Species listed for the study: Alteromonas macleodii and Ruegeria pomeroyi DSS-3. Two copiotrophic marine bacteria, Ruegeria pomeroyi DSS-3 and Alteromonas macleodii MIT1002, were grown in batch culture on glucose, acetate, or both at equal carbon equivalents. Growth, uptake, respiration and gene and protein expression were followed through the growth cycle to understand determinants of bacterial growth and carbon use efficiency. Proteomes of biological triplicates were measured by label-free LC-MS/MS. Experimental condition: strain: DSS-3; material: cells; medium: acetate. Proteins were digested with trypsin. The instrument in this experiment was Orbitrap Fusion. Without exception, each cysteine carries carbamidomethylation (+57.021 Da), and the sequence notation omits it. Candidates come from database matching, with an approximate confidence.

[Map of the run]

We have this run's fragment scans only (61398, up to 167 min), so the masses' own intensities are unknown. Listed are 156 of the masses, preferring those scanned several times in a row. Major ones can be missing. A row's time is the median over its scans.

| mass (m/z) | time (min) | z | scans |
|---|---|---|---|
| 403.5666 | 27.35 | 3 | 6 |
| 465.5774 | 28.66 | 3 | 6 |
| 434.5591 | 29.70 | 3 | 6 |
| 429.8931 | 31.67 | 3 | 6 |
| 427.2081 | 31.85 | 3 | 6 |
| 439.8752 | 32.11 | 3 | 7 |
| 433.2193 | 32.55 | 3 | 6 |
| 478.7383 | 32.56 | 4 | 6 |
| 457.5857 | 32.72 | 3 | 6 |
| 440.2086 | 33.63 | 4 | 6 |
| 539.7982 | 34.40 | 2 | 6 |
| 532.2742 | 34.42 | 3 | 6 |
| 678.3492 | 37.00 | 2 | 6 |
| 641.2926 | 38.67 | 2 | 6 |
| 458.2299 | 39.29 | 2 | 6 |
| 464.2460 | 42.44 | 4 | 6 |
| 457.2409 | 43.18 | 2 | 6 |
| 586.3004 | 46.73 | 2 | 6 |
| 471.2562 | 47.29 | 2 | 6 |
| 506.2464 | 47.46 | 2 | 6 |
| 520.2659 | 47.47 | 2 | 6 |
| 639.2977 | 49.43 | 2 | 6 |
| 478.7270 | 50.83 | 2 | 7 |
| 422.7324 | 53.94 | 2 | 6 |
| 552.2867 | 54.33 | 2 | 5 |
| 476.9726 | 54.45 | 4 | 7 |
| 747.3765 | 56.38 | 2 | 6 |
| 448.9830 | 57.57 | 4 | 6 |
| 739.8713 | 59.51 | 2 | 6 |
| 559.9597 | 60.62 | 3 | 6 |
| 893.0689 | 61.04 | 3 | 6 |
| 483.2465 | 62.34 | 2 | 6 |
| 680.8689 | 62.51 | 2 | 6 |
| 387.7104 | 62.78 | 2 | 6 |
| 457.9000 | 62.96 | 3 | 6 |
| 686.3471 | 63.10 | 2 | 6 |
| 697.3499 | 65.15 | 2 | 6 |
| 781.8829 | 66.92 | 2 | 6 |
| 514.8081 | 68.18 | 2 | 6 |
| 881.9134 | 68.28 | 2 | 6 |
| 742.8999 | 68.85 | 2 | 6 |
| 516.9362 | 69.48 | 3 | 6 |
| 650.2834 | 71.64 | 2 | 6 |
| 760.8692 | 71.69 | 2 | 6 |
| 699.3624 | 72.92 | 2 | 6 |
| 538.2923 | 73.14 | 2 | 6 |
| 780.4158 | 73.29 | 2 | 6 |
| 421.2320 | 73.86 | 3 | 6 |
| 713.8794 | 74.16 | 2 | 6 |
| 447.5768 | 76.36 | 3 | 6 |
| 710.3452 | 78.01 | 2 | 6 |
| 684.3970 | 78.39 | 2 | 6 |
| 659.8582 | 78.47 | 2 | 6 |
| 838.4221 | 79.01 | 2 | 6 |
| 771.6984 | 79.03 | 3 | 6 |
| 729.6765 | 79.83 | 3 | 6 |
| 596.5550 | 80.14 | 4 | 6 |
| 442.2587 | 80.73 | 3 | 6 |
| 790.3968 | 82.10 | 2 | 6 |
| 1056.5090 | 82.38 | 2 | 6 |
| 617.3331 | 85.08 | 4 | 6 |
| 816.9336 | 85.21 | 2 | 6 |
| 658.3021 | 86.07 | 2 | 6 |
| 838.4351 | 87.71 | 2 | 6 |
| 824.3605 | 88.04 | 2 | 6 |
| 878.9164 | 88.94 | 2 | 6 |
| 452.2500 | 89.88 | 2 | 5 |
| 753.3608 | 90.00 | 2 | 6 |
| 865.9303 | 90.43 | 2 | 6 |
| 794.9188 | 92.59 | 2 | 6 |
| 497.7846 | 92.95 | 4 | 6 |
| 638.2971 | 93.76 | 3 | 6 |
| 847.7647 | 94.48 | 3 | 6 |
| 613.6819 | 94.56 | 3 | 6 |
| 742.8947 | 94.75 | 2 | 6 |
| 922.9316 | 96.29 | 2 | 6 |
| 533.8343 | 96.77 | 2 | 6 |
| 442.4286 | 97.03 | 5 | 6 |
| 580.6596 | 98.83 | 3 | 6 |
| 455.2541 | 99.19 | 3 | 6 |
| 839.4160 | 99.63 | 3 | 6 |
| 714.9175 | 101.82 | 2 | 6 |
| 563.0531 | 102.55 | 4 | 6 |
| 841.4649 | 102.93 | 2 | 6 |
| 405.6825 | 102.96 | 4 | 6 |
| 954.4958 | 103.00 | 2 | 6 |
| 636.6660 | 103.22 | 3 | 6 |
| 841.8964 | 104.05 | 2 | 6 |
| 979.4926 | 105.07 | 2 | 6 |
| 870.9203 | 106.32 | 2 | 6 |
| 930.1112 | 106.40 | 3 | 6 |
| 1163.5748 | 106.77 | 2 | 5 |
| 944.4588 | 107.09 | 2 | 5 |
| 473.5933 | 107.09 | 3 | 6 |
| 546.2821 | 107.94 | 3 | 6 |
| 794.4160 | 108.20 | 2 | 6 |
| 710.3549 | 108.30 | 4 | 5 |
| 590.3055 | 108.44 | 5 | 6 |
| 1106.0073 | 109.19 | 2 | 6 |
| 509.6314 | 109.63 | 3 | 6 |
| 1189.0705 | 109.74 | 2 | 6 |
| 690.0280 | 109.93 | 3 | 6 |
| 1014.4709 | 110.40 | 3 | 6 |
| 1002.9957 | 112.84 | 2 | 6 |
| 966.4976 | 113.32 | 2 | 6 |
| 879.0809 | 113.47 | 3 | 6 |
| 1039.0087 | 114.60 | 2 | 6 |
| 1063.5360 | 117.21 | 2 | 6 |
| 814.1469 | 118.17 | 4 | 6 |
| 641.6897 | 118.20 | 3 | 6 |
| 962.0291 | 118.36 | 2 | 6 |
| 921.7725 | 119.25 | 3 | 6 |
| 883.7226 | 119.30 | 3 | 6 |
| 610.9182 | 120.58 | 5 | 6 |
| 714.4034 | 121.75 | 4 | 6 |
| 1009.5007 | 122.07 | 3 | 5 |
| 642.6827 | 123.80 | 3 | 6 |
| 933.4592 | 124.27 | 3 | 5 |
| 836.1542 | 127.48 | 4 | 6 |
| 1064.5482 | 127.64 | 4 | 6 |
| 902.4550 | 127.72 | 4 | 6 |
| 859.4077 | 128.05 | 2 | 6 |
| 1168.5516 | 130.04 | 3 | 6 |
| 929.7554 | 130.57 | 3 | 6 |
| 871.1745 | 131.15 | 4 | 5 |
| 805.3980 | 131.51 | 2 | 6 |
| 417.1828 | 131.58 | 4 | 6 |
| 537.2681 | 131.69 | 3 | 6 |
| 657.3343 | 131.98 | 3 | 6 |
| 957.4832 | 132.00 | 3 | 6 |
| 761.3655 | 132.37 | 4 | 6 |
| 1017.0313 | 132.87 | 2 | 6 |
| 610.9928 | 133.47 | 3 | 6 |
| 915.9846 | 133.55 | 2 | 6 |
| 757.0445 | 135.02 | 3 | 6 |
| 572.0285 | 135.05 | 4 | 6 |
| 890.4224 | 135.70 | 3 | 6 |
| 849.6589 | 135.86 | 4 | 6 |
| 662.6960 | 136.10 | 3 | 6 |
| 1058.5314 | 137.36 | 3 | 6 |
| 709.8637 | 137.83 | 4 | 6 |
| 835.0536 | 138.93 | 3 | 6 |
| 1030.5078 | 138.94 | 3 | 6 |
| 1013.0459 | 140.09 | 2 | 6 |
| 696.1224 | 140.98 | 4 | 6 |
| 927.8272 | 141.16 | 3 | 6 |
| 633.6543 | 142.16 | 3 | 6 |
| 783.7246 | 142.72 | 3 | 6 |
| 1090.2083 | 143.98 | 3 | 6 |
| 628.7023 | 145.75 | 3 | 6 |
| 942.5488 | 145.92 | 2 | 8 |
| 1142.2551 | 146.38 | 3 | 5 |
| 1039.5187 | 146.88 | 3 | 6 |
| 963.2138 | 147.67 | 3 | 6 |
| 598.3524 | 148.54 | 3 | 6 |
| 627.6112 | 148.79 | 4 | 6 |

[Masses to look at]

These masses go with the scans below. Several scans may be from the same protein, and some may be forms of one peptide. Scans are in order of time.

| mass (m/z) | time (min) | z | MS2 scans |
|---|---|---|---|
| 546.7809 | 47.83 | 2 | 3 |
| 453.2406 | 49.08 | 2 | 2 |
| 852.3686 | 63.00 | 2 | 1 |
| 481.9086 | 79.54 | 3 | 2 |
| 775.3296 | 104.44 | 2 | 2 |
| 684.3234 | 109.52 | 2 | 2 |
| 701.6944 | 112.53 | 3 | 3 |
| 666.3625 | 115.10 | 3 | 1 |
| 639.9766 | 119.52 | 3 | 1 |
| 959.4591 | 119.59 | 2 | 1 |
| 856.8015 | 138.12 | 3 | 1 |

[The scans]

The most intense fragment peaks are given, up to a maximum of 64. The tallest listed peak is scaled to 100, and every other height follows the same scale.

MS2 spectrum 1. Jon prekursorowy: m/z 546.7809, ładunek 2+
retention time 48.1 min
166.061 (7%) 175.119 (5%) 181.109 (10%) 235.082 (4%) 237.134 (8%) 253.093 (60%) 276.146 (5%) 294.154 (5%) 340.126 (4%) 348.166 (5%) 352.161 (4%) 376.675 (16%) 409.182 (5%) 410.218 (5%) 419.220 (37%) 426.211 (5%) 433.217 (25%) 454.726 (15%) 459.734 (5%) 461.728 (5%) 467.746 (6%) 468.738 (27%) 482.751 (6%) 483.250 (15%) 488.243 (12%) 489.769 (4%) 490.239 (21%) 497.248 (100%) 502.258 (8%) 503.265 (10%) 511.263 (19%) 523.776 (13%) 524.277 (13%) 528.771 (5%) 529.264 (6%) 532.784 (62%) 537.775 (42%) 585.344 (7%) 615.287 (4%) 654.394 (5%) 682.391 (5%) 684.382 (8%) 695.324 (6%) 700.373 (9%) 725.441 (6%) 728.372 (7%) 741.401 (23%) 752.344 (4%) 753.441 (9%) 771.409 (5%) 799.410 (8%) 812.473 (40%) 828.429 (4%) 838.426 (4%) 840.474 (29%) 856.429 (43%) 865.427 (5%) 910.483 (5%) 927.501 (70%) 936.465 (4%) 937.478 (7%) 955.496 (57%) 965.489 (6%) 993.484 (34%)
Peptide: no peptide assigned

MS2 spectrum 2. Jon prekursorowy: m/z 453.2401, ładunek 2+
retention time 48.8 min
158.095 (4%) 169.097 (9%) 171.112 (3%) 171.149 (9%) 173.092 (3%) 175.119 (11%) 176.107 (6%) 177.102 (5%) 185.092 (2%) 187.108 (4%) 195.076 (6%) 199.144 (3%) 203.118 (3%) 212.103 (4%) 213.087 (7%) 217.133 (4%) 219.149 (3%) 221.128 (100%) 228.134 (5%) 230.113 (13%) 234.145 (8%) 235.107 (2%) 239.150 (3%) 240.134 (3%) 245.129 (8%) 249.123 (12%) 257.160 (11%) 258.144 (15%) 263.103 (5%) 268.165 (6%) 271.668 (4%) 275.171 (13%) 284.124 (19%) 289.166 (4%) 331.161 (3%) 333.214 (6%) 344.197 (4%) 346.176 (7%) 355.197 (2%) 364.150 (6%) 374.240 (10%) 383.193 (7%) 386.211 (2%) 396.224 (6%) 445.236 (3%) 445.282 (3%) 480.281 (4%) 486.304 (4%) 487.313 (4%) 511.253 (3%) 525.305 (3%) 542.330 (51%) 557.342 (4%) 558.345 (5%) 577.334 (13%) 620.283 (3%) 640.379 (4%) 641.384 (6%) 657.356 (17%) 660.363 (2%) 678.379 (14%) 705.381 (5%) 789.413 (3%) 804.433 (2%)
Peptide: TFDPAVQK
Certainty: firm
From: Amidohydrolase family protein (SPO2468, Q5LQM0)
Labelled peaks: 275.171 [y2+] | 374.240 [y3+] | 445.282 [y4+] | 542.330 [y5+] | 271.668 [y5++] | 657.356 [y6+] | 249.123 [b2+] | 364.150 [b3+] | 257.160 [y2-H2O+] | 258.144 [y2-NH3+] | 525.305 [y5-NH3+] | 221.128 [a2+] | 169.097 [internal PA] | 171.112 [internal AV] | 185.092 [internal DP-CO] | 213.087 [internal DP] | 228.134 [internal VQ] | 235.107 [internal FD-CO] | 263.103 [internal FD] | 268.165 [internal PAV] | 284.124 [internal DPA] | 383.193 [internal DPAV] | 396.224 [internal PAVQ]

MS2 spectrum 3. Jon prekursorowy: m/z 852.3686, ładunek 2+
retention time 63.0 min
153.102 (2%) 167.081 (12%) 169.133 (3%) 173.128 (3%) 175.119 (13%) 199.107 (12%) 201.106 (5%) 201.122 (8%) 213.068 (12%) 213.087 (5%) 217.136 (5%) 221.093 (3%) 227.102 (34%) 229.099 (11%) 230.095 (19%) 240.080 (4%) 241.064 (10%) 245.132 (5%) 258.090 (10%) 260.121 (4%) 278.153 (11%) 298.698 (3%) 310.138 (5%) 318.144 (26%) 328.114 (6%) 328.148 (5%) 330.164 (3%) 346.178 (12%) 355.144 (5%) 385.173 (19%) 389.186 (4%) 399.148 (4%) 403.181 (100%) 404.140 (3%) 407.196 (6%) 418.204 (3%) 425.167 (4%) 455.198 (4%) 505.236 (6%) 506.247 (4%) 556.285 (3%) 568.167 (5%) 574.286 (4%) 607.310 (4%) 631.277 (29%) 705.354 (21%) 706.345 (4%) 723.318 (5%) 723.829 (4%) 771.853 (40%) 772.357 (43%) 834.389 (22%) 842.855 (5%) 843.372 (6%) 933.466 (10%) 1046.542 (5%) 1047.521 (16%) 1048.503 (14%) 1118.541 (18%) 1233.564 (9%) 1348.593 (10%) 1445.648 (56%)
Peptide: not identified
Several fragments fit a peptide of similar m/z: CPPDDANVESLSGGER (2+), giving 175.119 [y1+] | 258.090 [b2+] | 355.144 [b3+] | 418.204 [y4+] | 505.236 [y5+] | 705.354 [y7+] | 834.389 [y8+] | 933.466 [y9+] | 1118.541 [y11+] | 1233.564 [y12+] | 1348.593 [y13+] | 1445.648 [y14+]

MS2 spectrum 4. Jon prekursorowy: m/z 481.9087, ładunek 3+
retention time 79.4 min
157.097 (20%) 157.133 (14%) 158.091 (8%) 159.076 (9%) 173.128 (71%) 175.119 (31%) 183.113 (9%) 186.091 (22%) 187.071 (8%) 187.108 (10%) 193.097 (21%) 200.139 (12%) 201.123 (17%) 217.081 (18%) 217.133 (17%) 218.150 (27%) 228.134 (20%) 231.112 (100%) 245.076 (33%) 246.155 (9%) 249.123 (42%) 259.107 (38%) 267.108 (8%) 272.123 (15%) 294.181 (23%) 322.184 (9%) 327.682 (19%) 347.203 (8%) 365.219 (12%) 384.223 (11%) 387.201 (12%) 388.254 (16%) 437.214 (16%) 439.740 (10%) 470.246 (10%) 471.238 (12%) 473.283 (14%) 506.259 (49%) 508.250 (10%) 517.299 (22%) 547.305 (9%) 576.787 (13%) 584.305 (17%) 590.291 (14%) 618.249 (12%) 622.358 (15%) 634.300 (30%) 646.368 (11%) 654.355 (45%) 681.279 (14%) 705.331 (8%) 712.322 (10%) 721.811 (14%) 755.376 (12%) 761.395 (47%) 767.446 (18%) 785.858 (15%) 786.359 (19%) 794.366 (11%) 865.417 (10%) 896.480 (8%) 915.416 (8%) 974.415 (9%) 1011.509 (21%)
Peptide: EFGVDELHEGIAK
Certainty: firm
From: Amidohydrolase family protein (SPO2468, Q5LQM0)
Labelled peaks: 218.150 [y2+] | 388.254 [y4+] | 517.299 [y5+] | 654.355 [y6+] | 327.682 [y6++] | 767.446 [y7+] | 384.223 [y7++] | 896.480 [y8+] | 1011.509 [y9+] | 506.259 [y9++] | 584.305 [y11++] | 200.139 [y2-H2O+] | 201.123 [y2-NH3+] | 439.740 [y8-H2O++] | 259.107 [b2-H2O+] | 249.123 [a2+] | 272.123 [internal GVD] | 437.214 [internal LHEG]

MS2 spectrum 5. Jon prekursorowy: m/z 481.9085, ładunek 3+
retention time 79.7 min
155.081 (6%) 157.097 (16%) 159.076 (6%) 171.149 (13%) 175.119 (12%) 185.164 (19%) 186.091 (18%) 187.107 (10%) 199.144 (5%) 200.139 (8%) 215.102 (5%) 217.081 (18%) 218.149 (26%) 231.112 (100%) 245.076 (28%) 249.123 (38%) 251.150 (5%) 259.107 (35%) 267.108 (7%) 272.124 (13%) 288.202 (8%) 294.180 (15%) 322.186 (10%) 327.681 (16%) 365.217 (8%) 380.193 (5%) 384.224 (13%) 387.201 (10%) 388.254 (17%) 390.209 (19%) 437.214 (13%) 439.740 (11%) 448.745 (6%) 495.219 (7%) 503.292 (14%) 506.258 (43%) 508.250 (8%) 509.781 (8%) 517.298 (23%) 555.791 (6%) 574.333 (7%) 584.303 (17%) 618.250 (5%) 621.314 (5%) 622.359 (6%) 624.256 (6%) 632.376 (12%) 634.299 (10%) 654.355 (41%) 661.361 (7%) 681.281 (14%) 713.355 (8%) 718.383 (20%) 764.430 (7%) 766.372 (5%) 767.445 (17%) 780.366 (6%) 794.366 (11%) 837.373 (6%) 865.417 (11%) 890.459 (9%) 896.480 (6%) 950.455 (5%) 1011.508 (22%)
Same precursor as scan 4 and at about the same time. Shared peaks include scan 4's y6+, y6++, y7+, y7++, y8+, y9+, y9++ and y11++.
Peptide: EFGVDELHEGIAK
Certainty: firm
From: Amidohydrolase family protein (SPO2468, Q5LQM0)
Labelled peaks: 218.149 [y2+] | 388.254 [y4+] | 517.298 [y5+] | 654.355 [y6+] | 327.681 [y6++] | 767.445 [y7+] | 384.224 [y7++] | 896.480 [y8+] | 448.745 [y8++] | 1011.508 [y9+] | 506.258 [y9++] | 555.791 [y10++] | 584.303 [y11++] | 200.139 [y2-H2O+] | 439.740 [y8-H2O++] | 259.107 [b2-H2O+] | 249.123 [a2+] | 272.124 [internal GVD] | 380.193 [internal ELH] | 437.214 [internal LHEG] | 495.219 [internal DELH]
Likely interfering peptide: VVGAASEIGSAISQR (3+), giving 175.119 [y1+] | 199.144 [b2+] | 390.209 [y3+] | 503.292 [y4+] | 574.333 [y5+] | 661.361 [y6+] | 718.383 [y7+]

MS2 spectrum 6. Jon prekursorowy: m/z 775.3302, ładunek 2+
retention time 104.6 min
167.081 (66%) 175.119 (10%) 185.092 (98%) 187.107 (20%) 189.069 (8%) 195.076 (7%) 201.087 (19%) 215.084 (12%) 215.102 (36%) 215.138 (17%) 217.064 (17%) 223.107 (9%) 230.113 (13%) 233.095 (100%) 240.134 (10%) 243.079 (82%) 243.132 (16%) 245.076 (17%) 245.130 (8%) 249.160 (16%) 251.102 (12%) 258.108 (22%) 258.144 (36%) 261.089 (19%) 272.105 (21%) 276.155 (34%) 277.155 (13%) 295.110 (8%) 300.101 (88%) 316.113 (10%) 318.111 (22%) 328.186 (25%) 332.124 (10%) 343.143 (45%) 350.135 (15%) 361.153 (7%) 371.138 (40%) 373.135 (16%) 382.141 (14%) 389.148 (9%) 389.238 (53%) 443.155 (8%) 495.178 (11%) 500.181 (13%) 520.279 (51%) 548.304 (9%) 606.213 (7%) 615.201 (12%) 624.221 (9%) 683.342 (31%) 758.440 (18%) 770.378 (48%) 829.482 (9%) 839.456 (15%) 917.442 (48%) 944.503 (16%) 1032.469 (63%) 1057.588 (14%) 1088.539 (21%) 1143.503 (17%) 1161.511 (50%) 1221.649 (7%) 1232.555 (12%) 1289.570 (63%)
Peptide: EMGAEDFSYMLEK
Certainty: firm
From: Amidohydrolase family protein (SPO2468, Q5LQM0)
Labelled peaks: 276.155 [y2+] | 389.238 [y3+] | 520.279 [y4+] | 683.342 [y5+] | 770.378 [y6+] | 917.442 [y7+] | 1032.469 [y8+] | 1161.511 [y9+] | 1232.555 [y10+] | 1289.570 [y11+] | 261.089 [b2+] | 318.111 [b3+] | 389.148 [b4+] | 258.144 [y2-H2O+] | 1143.503 [y9-H2O+] | 243.079 [b2-H2O+] | 300.101 [b3-H2O+] | 371.138 [b4-H2O+] | 500.181 [b5-H2O+] | 615.201 [b6-H2O+] | 233.095 [a2+] | 361.153 [a4+] | 189.069 [internal MG] | 201.087 [internal AE] | 215.138 [internal LE-CO] | 223.107 [internal SY-CO] | 243.132 [internal LE] | 245.076 [internal ED] | 245.130 [internal ML] | 251.102 [internal SY] | 258.108 [internal GAE] | 295.110 [internal YM] | 316.113 [internal AED] | 332.124 [internal DFS-H2O] | 350.135 [internal DFS] | 373.135 [internal GAED] | 382.141 [internal SYM]

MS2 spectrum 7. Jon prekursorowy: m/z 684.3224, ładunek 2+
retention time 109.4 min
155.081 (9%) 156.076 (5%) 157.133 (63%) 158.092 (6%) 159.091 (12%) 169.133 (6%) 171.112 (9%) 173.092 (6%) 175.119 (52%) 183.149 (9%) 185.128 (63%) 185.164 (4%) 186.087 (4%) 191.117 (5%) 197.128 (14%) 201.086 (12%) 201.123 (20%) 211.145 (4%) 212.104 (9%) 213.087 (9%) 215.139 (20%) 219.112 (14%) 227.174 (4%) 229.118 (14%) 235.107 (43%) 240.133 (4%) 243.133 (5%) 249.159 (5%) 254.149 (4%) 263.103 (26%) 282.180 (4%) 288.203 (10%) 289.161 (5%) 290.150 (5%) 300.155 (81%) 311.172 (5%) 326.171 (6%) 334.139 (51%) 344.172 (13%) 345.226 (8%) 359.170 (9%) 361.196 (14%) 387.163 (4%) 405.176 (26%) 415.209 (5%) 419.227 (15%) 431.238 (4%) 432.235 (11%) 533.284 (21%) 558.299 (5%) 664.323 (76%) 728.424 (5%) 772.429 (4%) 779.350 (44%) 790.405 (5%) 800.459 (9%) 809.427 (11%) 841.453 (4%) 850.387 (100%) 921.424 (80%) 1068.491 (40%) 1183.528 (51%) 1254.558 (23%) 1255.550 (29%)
Peptide: IADFAADMTAWR
Certainty: firm
From: Amidohydrolase family protein (SPO2468, Q5LQM0)
Labelled peaks: 175.119 [y1+] | 361.196 [y2+] | 432.235 [y3+] | 533.284 [y4+] | 664.323 [y5+] | 779.350 [y6+] | 850.387 [y7+] | 921.424 [y8+] | 1068.491 [y9+] | 1183.528 [y10+] | 1254.558 [y11+] | 185.128 [b2+] | 300.155 [b3+] | 158.092 [y1-NH3+] | 344.172 [y2-NH3+] | 415.209 [y3-NH3+] | 157.133 [a2+] | 155.081 [internal TA-H2O] | 173.092 [internal TA] | 191.117 [internal FA-CO] | 219.112 [internal FA] | 235.107 [internal DF-CO] | 263.103 [internal DF] | 290.150 [internal FAA] | 334.139 [internal ADF] | 359.170 [internal TAW] | 405.176 [internal ADFA] | 159.091 [Imm-W]

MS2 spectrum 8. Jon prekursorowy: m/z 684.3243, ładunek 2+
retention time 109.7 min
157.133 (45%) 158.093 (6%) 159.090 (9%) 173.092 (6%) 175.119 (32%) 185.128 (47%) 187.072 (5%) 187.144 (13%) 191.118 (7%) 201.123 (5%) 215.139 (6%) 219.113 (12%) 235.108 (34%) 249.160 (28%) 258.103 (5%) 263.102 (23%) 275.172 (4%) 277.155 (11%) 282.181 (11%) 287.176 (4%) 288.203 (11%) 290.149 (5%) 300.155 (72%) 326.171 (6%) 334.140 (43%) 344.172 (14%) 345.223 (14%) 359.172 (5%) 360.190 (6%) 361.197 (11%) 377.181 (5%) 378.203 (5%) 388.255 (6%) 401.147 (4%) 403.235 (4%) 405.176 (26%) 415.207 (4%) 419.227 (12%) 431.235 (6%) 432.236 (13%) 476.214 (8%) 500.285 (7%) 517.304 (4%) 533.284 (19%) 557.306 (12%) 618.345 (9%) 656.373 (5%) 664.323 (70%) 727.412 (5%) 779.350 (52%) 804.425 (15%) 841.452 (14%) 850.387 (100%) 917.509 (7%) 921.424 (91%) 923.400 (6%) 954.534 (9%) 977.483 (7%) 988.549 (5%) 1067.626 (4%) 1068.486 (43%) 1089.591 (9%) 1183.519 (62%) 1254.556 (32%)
The same precursor as scan 7 and at about the same time. Recurring here: that scan's y4+, y5+, y6+, y7+, y8+, y9+, y10+ and y11+.
Peptide: IADFAADMTAWR
Certainty: firm
From: Amidohydrolase family protein (SPO2468, Q5LQM0)
Labelled peaks: 175.119 [y1+] | 361.197 [y2+] | 432.236 [y3+] | 533.284 [y4+] | 664.323 [y5+] | 779.350 [y6+] | 850.387 [y7+] | 921.424 [y8+] | 1068.486 [y9+] | 1183.519 [y10+] | 1254.556 [y11+] | 185.128 [b2+] | 300.155 [b3+] | 158.093 [y1-NH3+] | 344.172 [y2-NH3+] | 415.207 [y3-NH3+] | 157.133 [a2+] | 173.092 [internal TA] | 187.072 [internal AD] | 191.118 [internal FA-CO] | 219.113 [internal FA] | 235.108 [internal DF-CO] | 263.102 [internal DF] | 290.149 [internal FAA] | 334.140 [internal ADF] | 359.172 [internal TAW] | 405.176 [internal ADFA] | 159.090 [Imm-W]

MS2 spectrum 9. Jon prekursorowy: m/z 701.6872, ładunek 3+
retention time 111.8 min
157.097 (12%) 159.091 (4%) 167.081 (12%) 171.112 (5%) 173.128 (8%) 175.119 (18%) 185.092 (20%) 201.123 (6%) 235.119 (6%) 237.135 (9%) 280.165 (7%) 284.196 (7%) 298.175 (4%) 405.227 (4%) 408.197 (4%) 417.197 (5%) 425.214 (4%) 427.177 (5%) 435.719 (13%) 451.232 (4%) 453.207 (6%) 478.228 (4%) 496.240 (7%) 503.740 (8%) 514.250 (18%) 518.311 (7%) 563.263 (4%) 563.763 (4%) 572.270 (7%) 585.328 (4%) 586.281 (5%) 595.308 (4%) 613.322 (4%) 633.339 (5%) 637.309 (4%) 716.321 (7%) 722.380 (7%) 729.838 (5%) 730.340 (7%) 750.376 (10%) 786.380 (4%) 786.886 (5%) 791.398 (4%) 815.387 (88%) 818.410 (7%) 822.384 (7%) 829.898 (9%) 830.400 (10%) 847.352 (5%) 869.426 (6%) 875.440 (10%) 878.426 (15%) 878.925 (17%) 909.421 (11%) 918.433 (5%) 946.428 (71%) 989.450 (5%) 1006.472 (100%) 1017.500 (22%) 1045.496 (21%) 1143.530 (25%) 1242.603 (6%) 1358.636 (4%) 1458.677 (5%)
Peptide: VALIFQPAEEEGGGADIMVR via the M+1 peak
Certainty: tentative
Competing matches: VALIFQ[Deamidated]PAEEEGGGADIMVR, speculative
The extra dalton could be deamidation or an isotope peak.
From: Amidohydrolase family protein (SPO2468, Q5LQM0)
Labelled peaks under the best match: 175.119 [y1+] | 405.227 [y3+] | 518.311 [y4+] | 633.339 [y5+] | 818.410 [y8+] | 875.440 [y9+] | 171.112 [b2+] | 284.196 [b3+]

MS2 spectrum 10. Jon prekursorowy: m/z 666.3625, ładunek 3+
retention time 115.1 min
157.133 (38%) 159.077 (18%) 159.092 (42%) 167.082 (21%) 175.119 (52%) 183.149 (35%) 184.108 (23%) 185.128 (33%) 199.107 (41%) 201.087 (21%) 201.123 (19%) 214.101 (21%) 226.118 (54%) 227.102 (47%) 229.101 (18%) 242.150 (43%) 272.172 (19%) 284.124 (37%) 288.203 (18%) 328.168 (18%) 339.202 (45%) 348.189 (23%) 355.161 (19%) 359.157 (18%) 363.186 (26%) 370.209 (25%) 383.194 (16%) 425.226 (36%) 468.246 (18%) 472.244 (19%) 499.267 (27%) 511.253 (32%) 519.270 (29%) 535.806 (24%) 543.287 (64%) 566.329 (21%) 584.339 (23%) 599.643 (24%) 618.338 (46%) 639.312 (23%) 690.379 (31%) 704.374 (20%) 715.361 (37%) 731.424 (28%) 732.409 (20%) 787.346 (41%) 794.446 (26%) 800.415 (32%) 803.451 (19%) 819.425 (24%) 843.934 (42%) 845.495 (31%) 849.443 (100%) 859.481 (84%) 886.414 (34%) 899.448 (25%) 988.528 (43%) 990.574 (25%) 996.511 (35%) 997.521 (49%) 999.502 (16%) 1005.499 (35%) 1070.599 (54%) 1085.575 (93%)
Peptide: LQQLTPMVPEGALVCAIR via the M+1 peak
Certainty: firm
From: Allophanate hydrolase family protein (SPO3661, Q5LMA2)
Labelled peaks: 175.119 [y1+] | 288.203 [y2+] | 519.270 [y4+] | 618.338 [y5+] | 731.424 [y6+] | 859.481 [y8+] | 988.528 [y9+] | 1085.575 [y10+] | 543.287 [y10++] | 242.150 [b2+] | 370.209 [b3+] | 584.339 [b5+] | 566.329 [b5-H2O+] | 284.124 [internal PEG] | 328.168 [internal PMV] | 355.161 [internal PEGA] | 383.194 [internal VPEG] | 468.246 [internal PEGAL]

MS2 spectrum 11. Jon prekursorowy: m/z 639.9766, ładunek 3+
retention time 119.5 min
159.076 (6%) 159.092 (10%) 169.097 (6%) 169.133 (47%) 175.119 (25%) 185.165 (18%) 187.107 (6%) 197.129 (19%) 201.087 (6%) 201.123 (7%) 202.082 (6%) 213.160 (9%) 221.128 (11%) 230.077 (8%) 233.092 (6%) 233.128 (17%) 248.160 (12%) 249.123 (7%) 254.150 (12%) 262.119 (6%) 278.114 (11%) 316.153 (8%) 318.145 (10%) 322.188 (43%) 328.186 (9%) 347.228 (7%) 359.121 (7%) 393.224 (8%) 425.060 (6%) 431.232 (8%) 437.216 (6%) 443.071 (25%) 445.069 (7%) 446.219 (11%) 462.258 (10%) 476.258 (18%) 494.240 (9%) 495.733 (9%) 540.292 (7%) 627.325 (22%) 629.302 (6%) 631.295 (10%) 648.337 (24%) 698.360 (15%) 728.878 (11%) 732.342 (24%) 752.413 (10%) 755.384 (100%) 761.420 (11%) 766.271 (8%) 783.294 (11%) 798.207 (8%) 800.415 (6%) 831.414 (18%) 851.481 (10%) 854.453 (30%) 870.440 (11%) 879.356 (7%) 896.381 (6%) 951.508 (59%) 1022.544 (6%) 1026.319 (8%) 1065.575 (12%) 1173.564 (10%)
Peptide: YNFNDEIAPVGASFFAR
Certainty: firm
From: Amidohydrolase family protein (SPO2468, Q5LQM0)
Labelled peaks: 175.119 [y1+] | 393.224 [y3+] | 540.292 [y4+] | 627.325 [y5+] | 698.360 [y6+] | 755.384 [y7+] | 854.453 [y8+] | 951.508 [y9+] | 476.258 [y9++] | 1022.544 [y10+] | 278.114 [b2+] | 783.294 [b6+] | 896.381 [b7+] | 766.271 [b6-NH3+] | 879.356 [b7-NH3+] | 254.150 [internal PVG] | 359.121 [internal NDE]

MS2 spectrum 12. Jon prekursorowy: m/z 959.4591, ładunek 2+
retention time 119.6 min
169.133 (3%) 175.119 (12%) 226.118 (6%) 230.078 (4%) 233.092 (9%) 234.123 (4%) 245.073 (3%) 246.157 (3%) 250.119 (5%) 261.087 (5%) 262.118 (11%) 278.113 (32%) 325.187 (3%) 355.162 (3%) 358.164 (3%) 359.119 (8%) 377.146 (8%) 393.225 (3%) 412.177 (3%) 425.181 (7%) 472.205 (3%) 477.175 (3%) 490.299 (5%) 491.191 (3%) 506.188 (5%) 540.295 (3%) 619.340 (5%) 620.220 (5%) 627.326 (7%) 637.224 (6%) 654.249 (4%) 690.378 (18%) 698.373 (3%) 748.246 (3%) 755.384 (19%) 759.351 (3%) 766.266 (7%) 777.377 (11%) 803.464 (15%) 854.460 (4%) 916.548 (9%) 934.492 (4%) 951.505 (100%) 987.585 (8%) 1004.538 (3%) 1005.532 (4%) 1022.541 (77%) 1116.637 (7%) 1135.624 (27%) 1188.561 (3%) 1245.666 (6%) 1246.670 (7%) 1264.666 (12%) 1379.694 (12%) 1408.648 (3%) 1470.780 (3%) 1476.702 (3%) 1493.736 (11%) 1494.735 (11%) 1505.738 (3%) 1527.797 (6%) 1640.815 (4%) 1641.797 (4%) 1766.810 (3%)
Same neutral mass as scan 11, at another charge and at about the same time. Recurring here: scan 11's y1+, y3+, y4+, y5+, y7+, y8+, y9+ and y10+.
Peptide: YNFNDEIAPVGASFFAR
Certainty: firm
From: Amidohydrolase family protein (SPO2468, Q5LQM0)
Labelled peaks: 175.119 [y1+] | 246.157 [y2+] | 393.225 [y3+] | 540.295 [y4+] | 627.326 [y5+] | 755.384 [y7+] | 854.460 [y8+] | 951.505 [y9+] | 1022.541 [y10+] | 1135.624 [y11+] | 1264.666 [y12+] | 1379.694 [y13+] | 1493.736 [y14+] | 1640.815 [y15+] | 278.113 [b2+] | 425.181 [b3+] | 654.249 [b5+] | 1004.538 [y10-H2O+] | 1246.670 [y12-H2O+] | 1476.702 [y14-NH3+] | 261.087 [b2-NH3+] | 637.224 [b5-NH3+] | 766.266 [b6-NH3+] | 250.119 [a2+] | 230.078 [internal ND] | 234.123 [internal NF-CO] | 262.118 [internal NF] | 325.187 [internal APVG] | 359.119 [internal NDE] | 377.146 [internal FND] | 472.205 [internal NDEI] | 491.191 [internal NFND] | 506.188 [internal FNDE] | 1494.735 [y14+ M+1]
Likely interfering peptide: SKFGEEVPEGGAYGPQEEALIAELTTR (3+), giving 490.299 [y4+] | 619.340 [y5+] | 690.378 [y6+] | 777.377 [b7+] | 803.464 [y7+] | 916.548 [y8+] | 987.585 [y9+] | 1188.561 [b12+] | 1245.666 [y11+] | 1408.648 [b14+] | 1470.780 [y13+] | 1527.797 [y14+]

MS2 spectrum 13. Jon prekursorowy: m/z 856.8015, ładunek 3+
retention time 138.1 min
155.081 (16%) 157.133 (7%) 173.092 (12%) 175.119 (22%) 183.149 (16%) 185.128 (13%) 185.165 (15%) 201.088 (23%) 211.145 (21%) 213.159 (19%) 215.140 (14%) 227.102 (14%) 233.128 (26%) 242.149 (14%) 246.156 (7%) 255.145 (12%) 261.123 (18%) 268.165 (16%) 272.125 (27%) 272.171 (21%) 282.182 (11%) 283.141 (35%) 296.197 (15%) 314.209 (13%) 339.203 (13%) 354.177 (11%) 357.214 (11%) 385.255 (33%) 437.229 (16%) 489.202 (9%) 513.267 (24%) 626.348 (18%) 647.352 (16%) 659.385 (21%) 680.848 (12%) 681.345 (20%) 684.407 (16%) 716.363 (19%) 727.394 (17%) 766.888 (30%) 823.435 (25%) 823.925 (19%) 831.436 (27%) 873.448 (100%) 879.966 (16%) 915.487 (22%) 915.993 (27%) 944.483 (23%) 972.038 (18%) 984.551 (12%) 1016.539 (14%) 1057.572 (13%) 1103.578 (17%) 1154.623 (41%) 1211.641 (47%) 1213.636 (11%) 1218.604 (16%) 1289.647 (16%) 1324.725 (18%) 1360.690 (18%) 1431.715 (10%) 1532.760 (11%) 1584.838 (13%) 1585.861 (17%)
Peptide: VLTIGFAPGQPYLGPLAPEFDIPR
Certainty: firm
From: Allophanate hydrolase family protein (SPO3661, Q5LMA2)
Labelled peaks: 175.119 [y1+] | 272.171 [y2+] | 385.255 [y3+] | 647.352 [y5+] | 873.448 [y7+] | 437.229 [y7++] | 944.483 [y8+] | 1057.572 [y9+] | 1154.623 [y10+] | 1211.641 [y11+] | 1324.725 [y12+] | 1584.838 [y14+] | 213.159 [b2+] | 314.209 [b3+] | 984.551 [b10+] | 255.145 [y2-NH3+] | 296.197 [b3-H2O+] | 684.407 [b7-H2O+] | 185.165 [a2+] | 268.165 [internal LGP] | 282.182 [internal PLA] | 283.141 [internal PGQ] | 339.203 [internal GPLA] | 354.177 [internal APGQ]
Likely interfering peptide: AEALGAITPDSTGGAAVLALLTAAADSGKGDTAAAVAR (4+), giving 201.088 [b2+] | 246.156 [y2+] | 272.125 [b3+] | 513.267 [b6+] | 626.348 [b7+] | 659.385 [y7+] | 727.394 [b8+] | 831.436 [y9+] | 1103.578 [y12+] | 1218.604 [y13+] | 1289.647 [y14+] | 1360.690 [y15+] | 1431.715 [y16+] | 1532.760 [y17+]

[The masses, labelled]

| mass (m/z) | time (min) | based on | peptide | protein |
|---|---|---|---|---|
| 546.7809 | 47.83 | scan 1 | not assigned | - |
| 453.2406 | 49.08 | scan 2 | TFDPAVQK | Amidohydrolase family protein (Q5LQM0) |
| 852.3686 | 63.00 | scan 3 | not assigned | - |
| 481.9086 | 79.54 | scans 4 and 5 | EFGVDELHEGIAK | Amidohydrolase family protein (Q5LQM0) |
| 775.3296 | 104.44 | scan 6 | EMGAEDFSYMLEK | Amidohydrolase family protein (Q5LQM0) |
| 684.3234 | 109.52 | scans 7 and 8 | IADFAADMTAWR | Amidohydrolase family protein (Q5LQM0) |
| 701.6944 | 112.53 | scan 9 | VALIFQPAEEEGGGADIMVR via the M+1 peak (uncertain) | Amidohydrolase family protein (Q5LQM0) |
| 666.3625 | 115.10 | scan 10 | LQQLTPMVPEGALVCAIR via the M+1 peak | Allophanate hydrolase family protein (Q5LMA2) |
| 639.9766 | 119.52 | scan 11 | YNFNDEIAPVGASFFAR | Amidohydrolase family protein (Q5LQM0) |
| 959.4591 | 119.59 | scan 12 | YNFNDEIAPVGASFFAR | Amidohydrolase family protein (Q5LQM0) |
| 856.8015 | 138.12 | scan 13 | VLTIGFAPGQPYLGPLAPEFDIPR | Allophanate hydrolase family protein (Q5LMA2) |

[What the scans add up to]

- Scans 2, 4, 5, 6, 7, 8, 9, 11 and 12: 6 peptides of Amidohydrolase family protein (SPO2468, Q5LQM0). These scans cover residues 7-18, 44-56, 128-147, 260-267, 329-341 and 362-378 of its 387 residues.
- Scans 10 and 13: 2 peptides of Allophanate hydrolase family protein (SPO3661, Q5LMA2). These scans cover residues 137-178 of its 249 residues.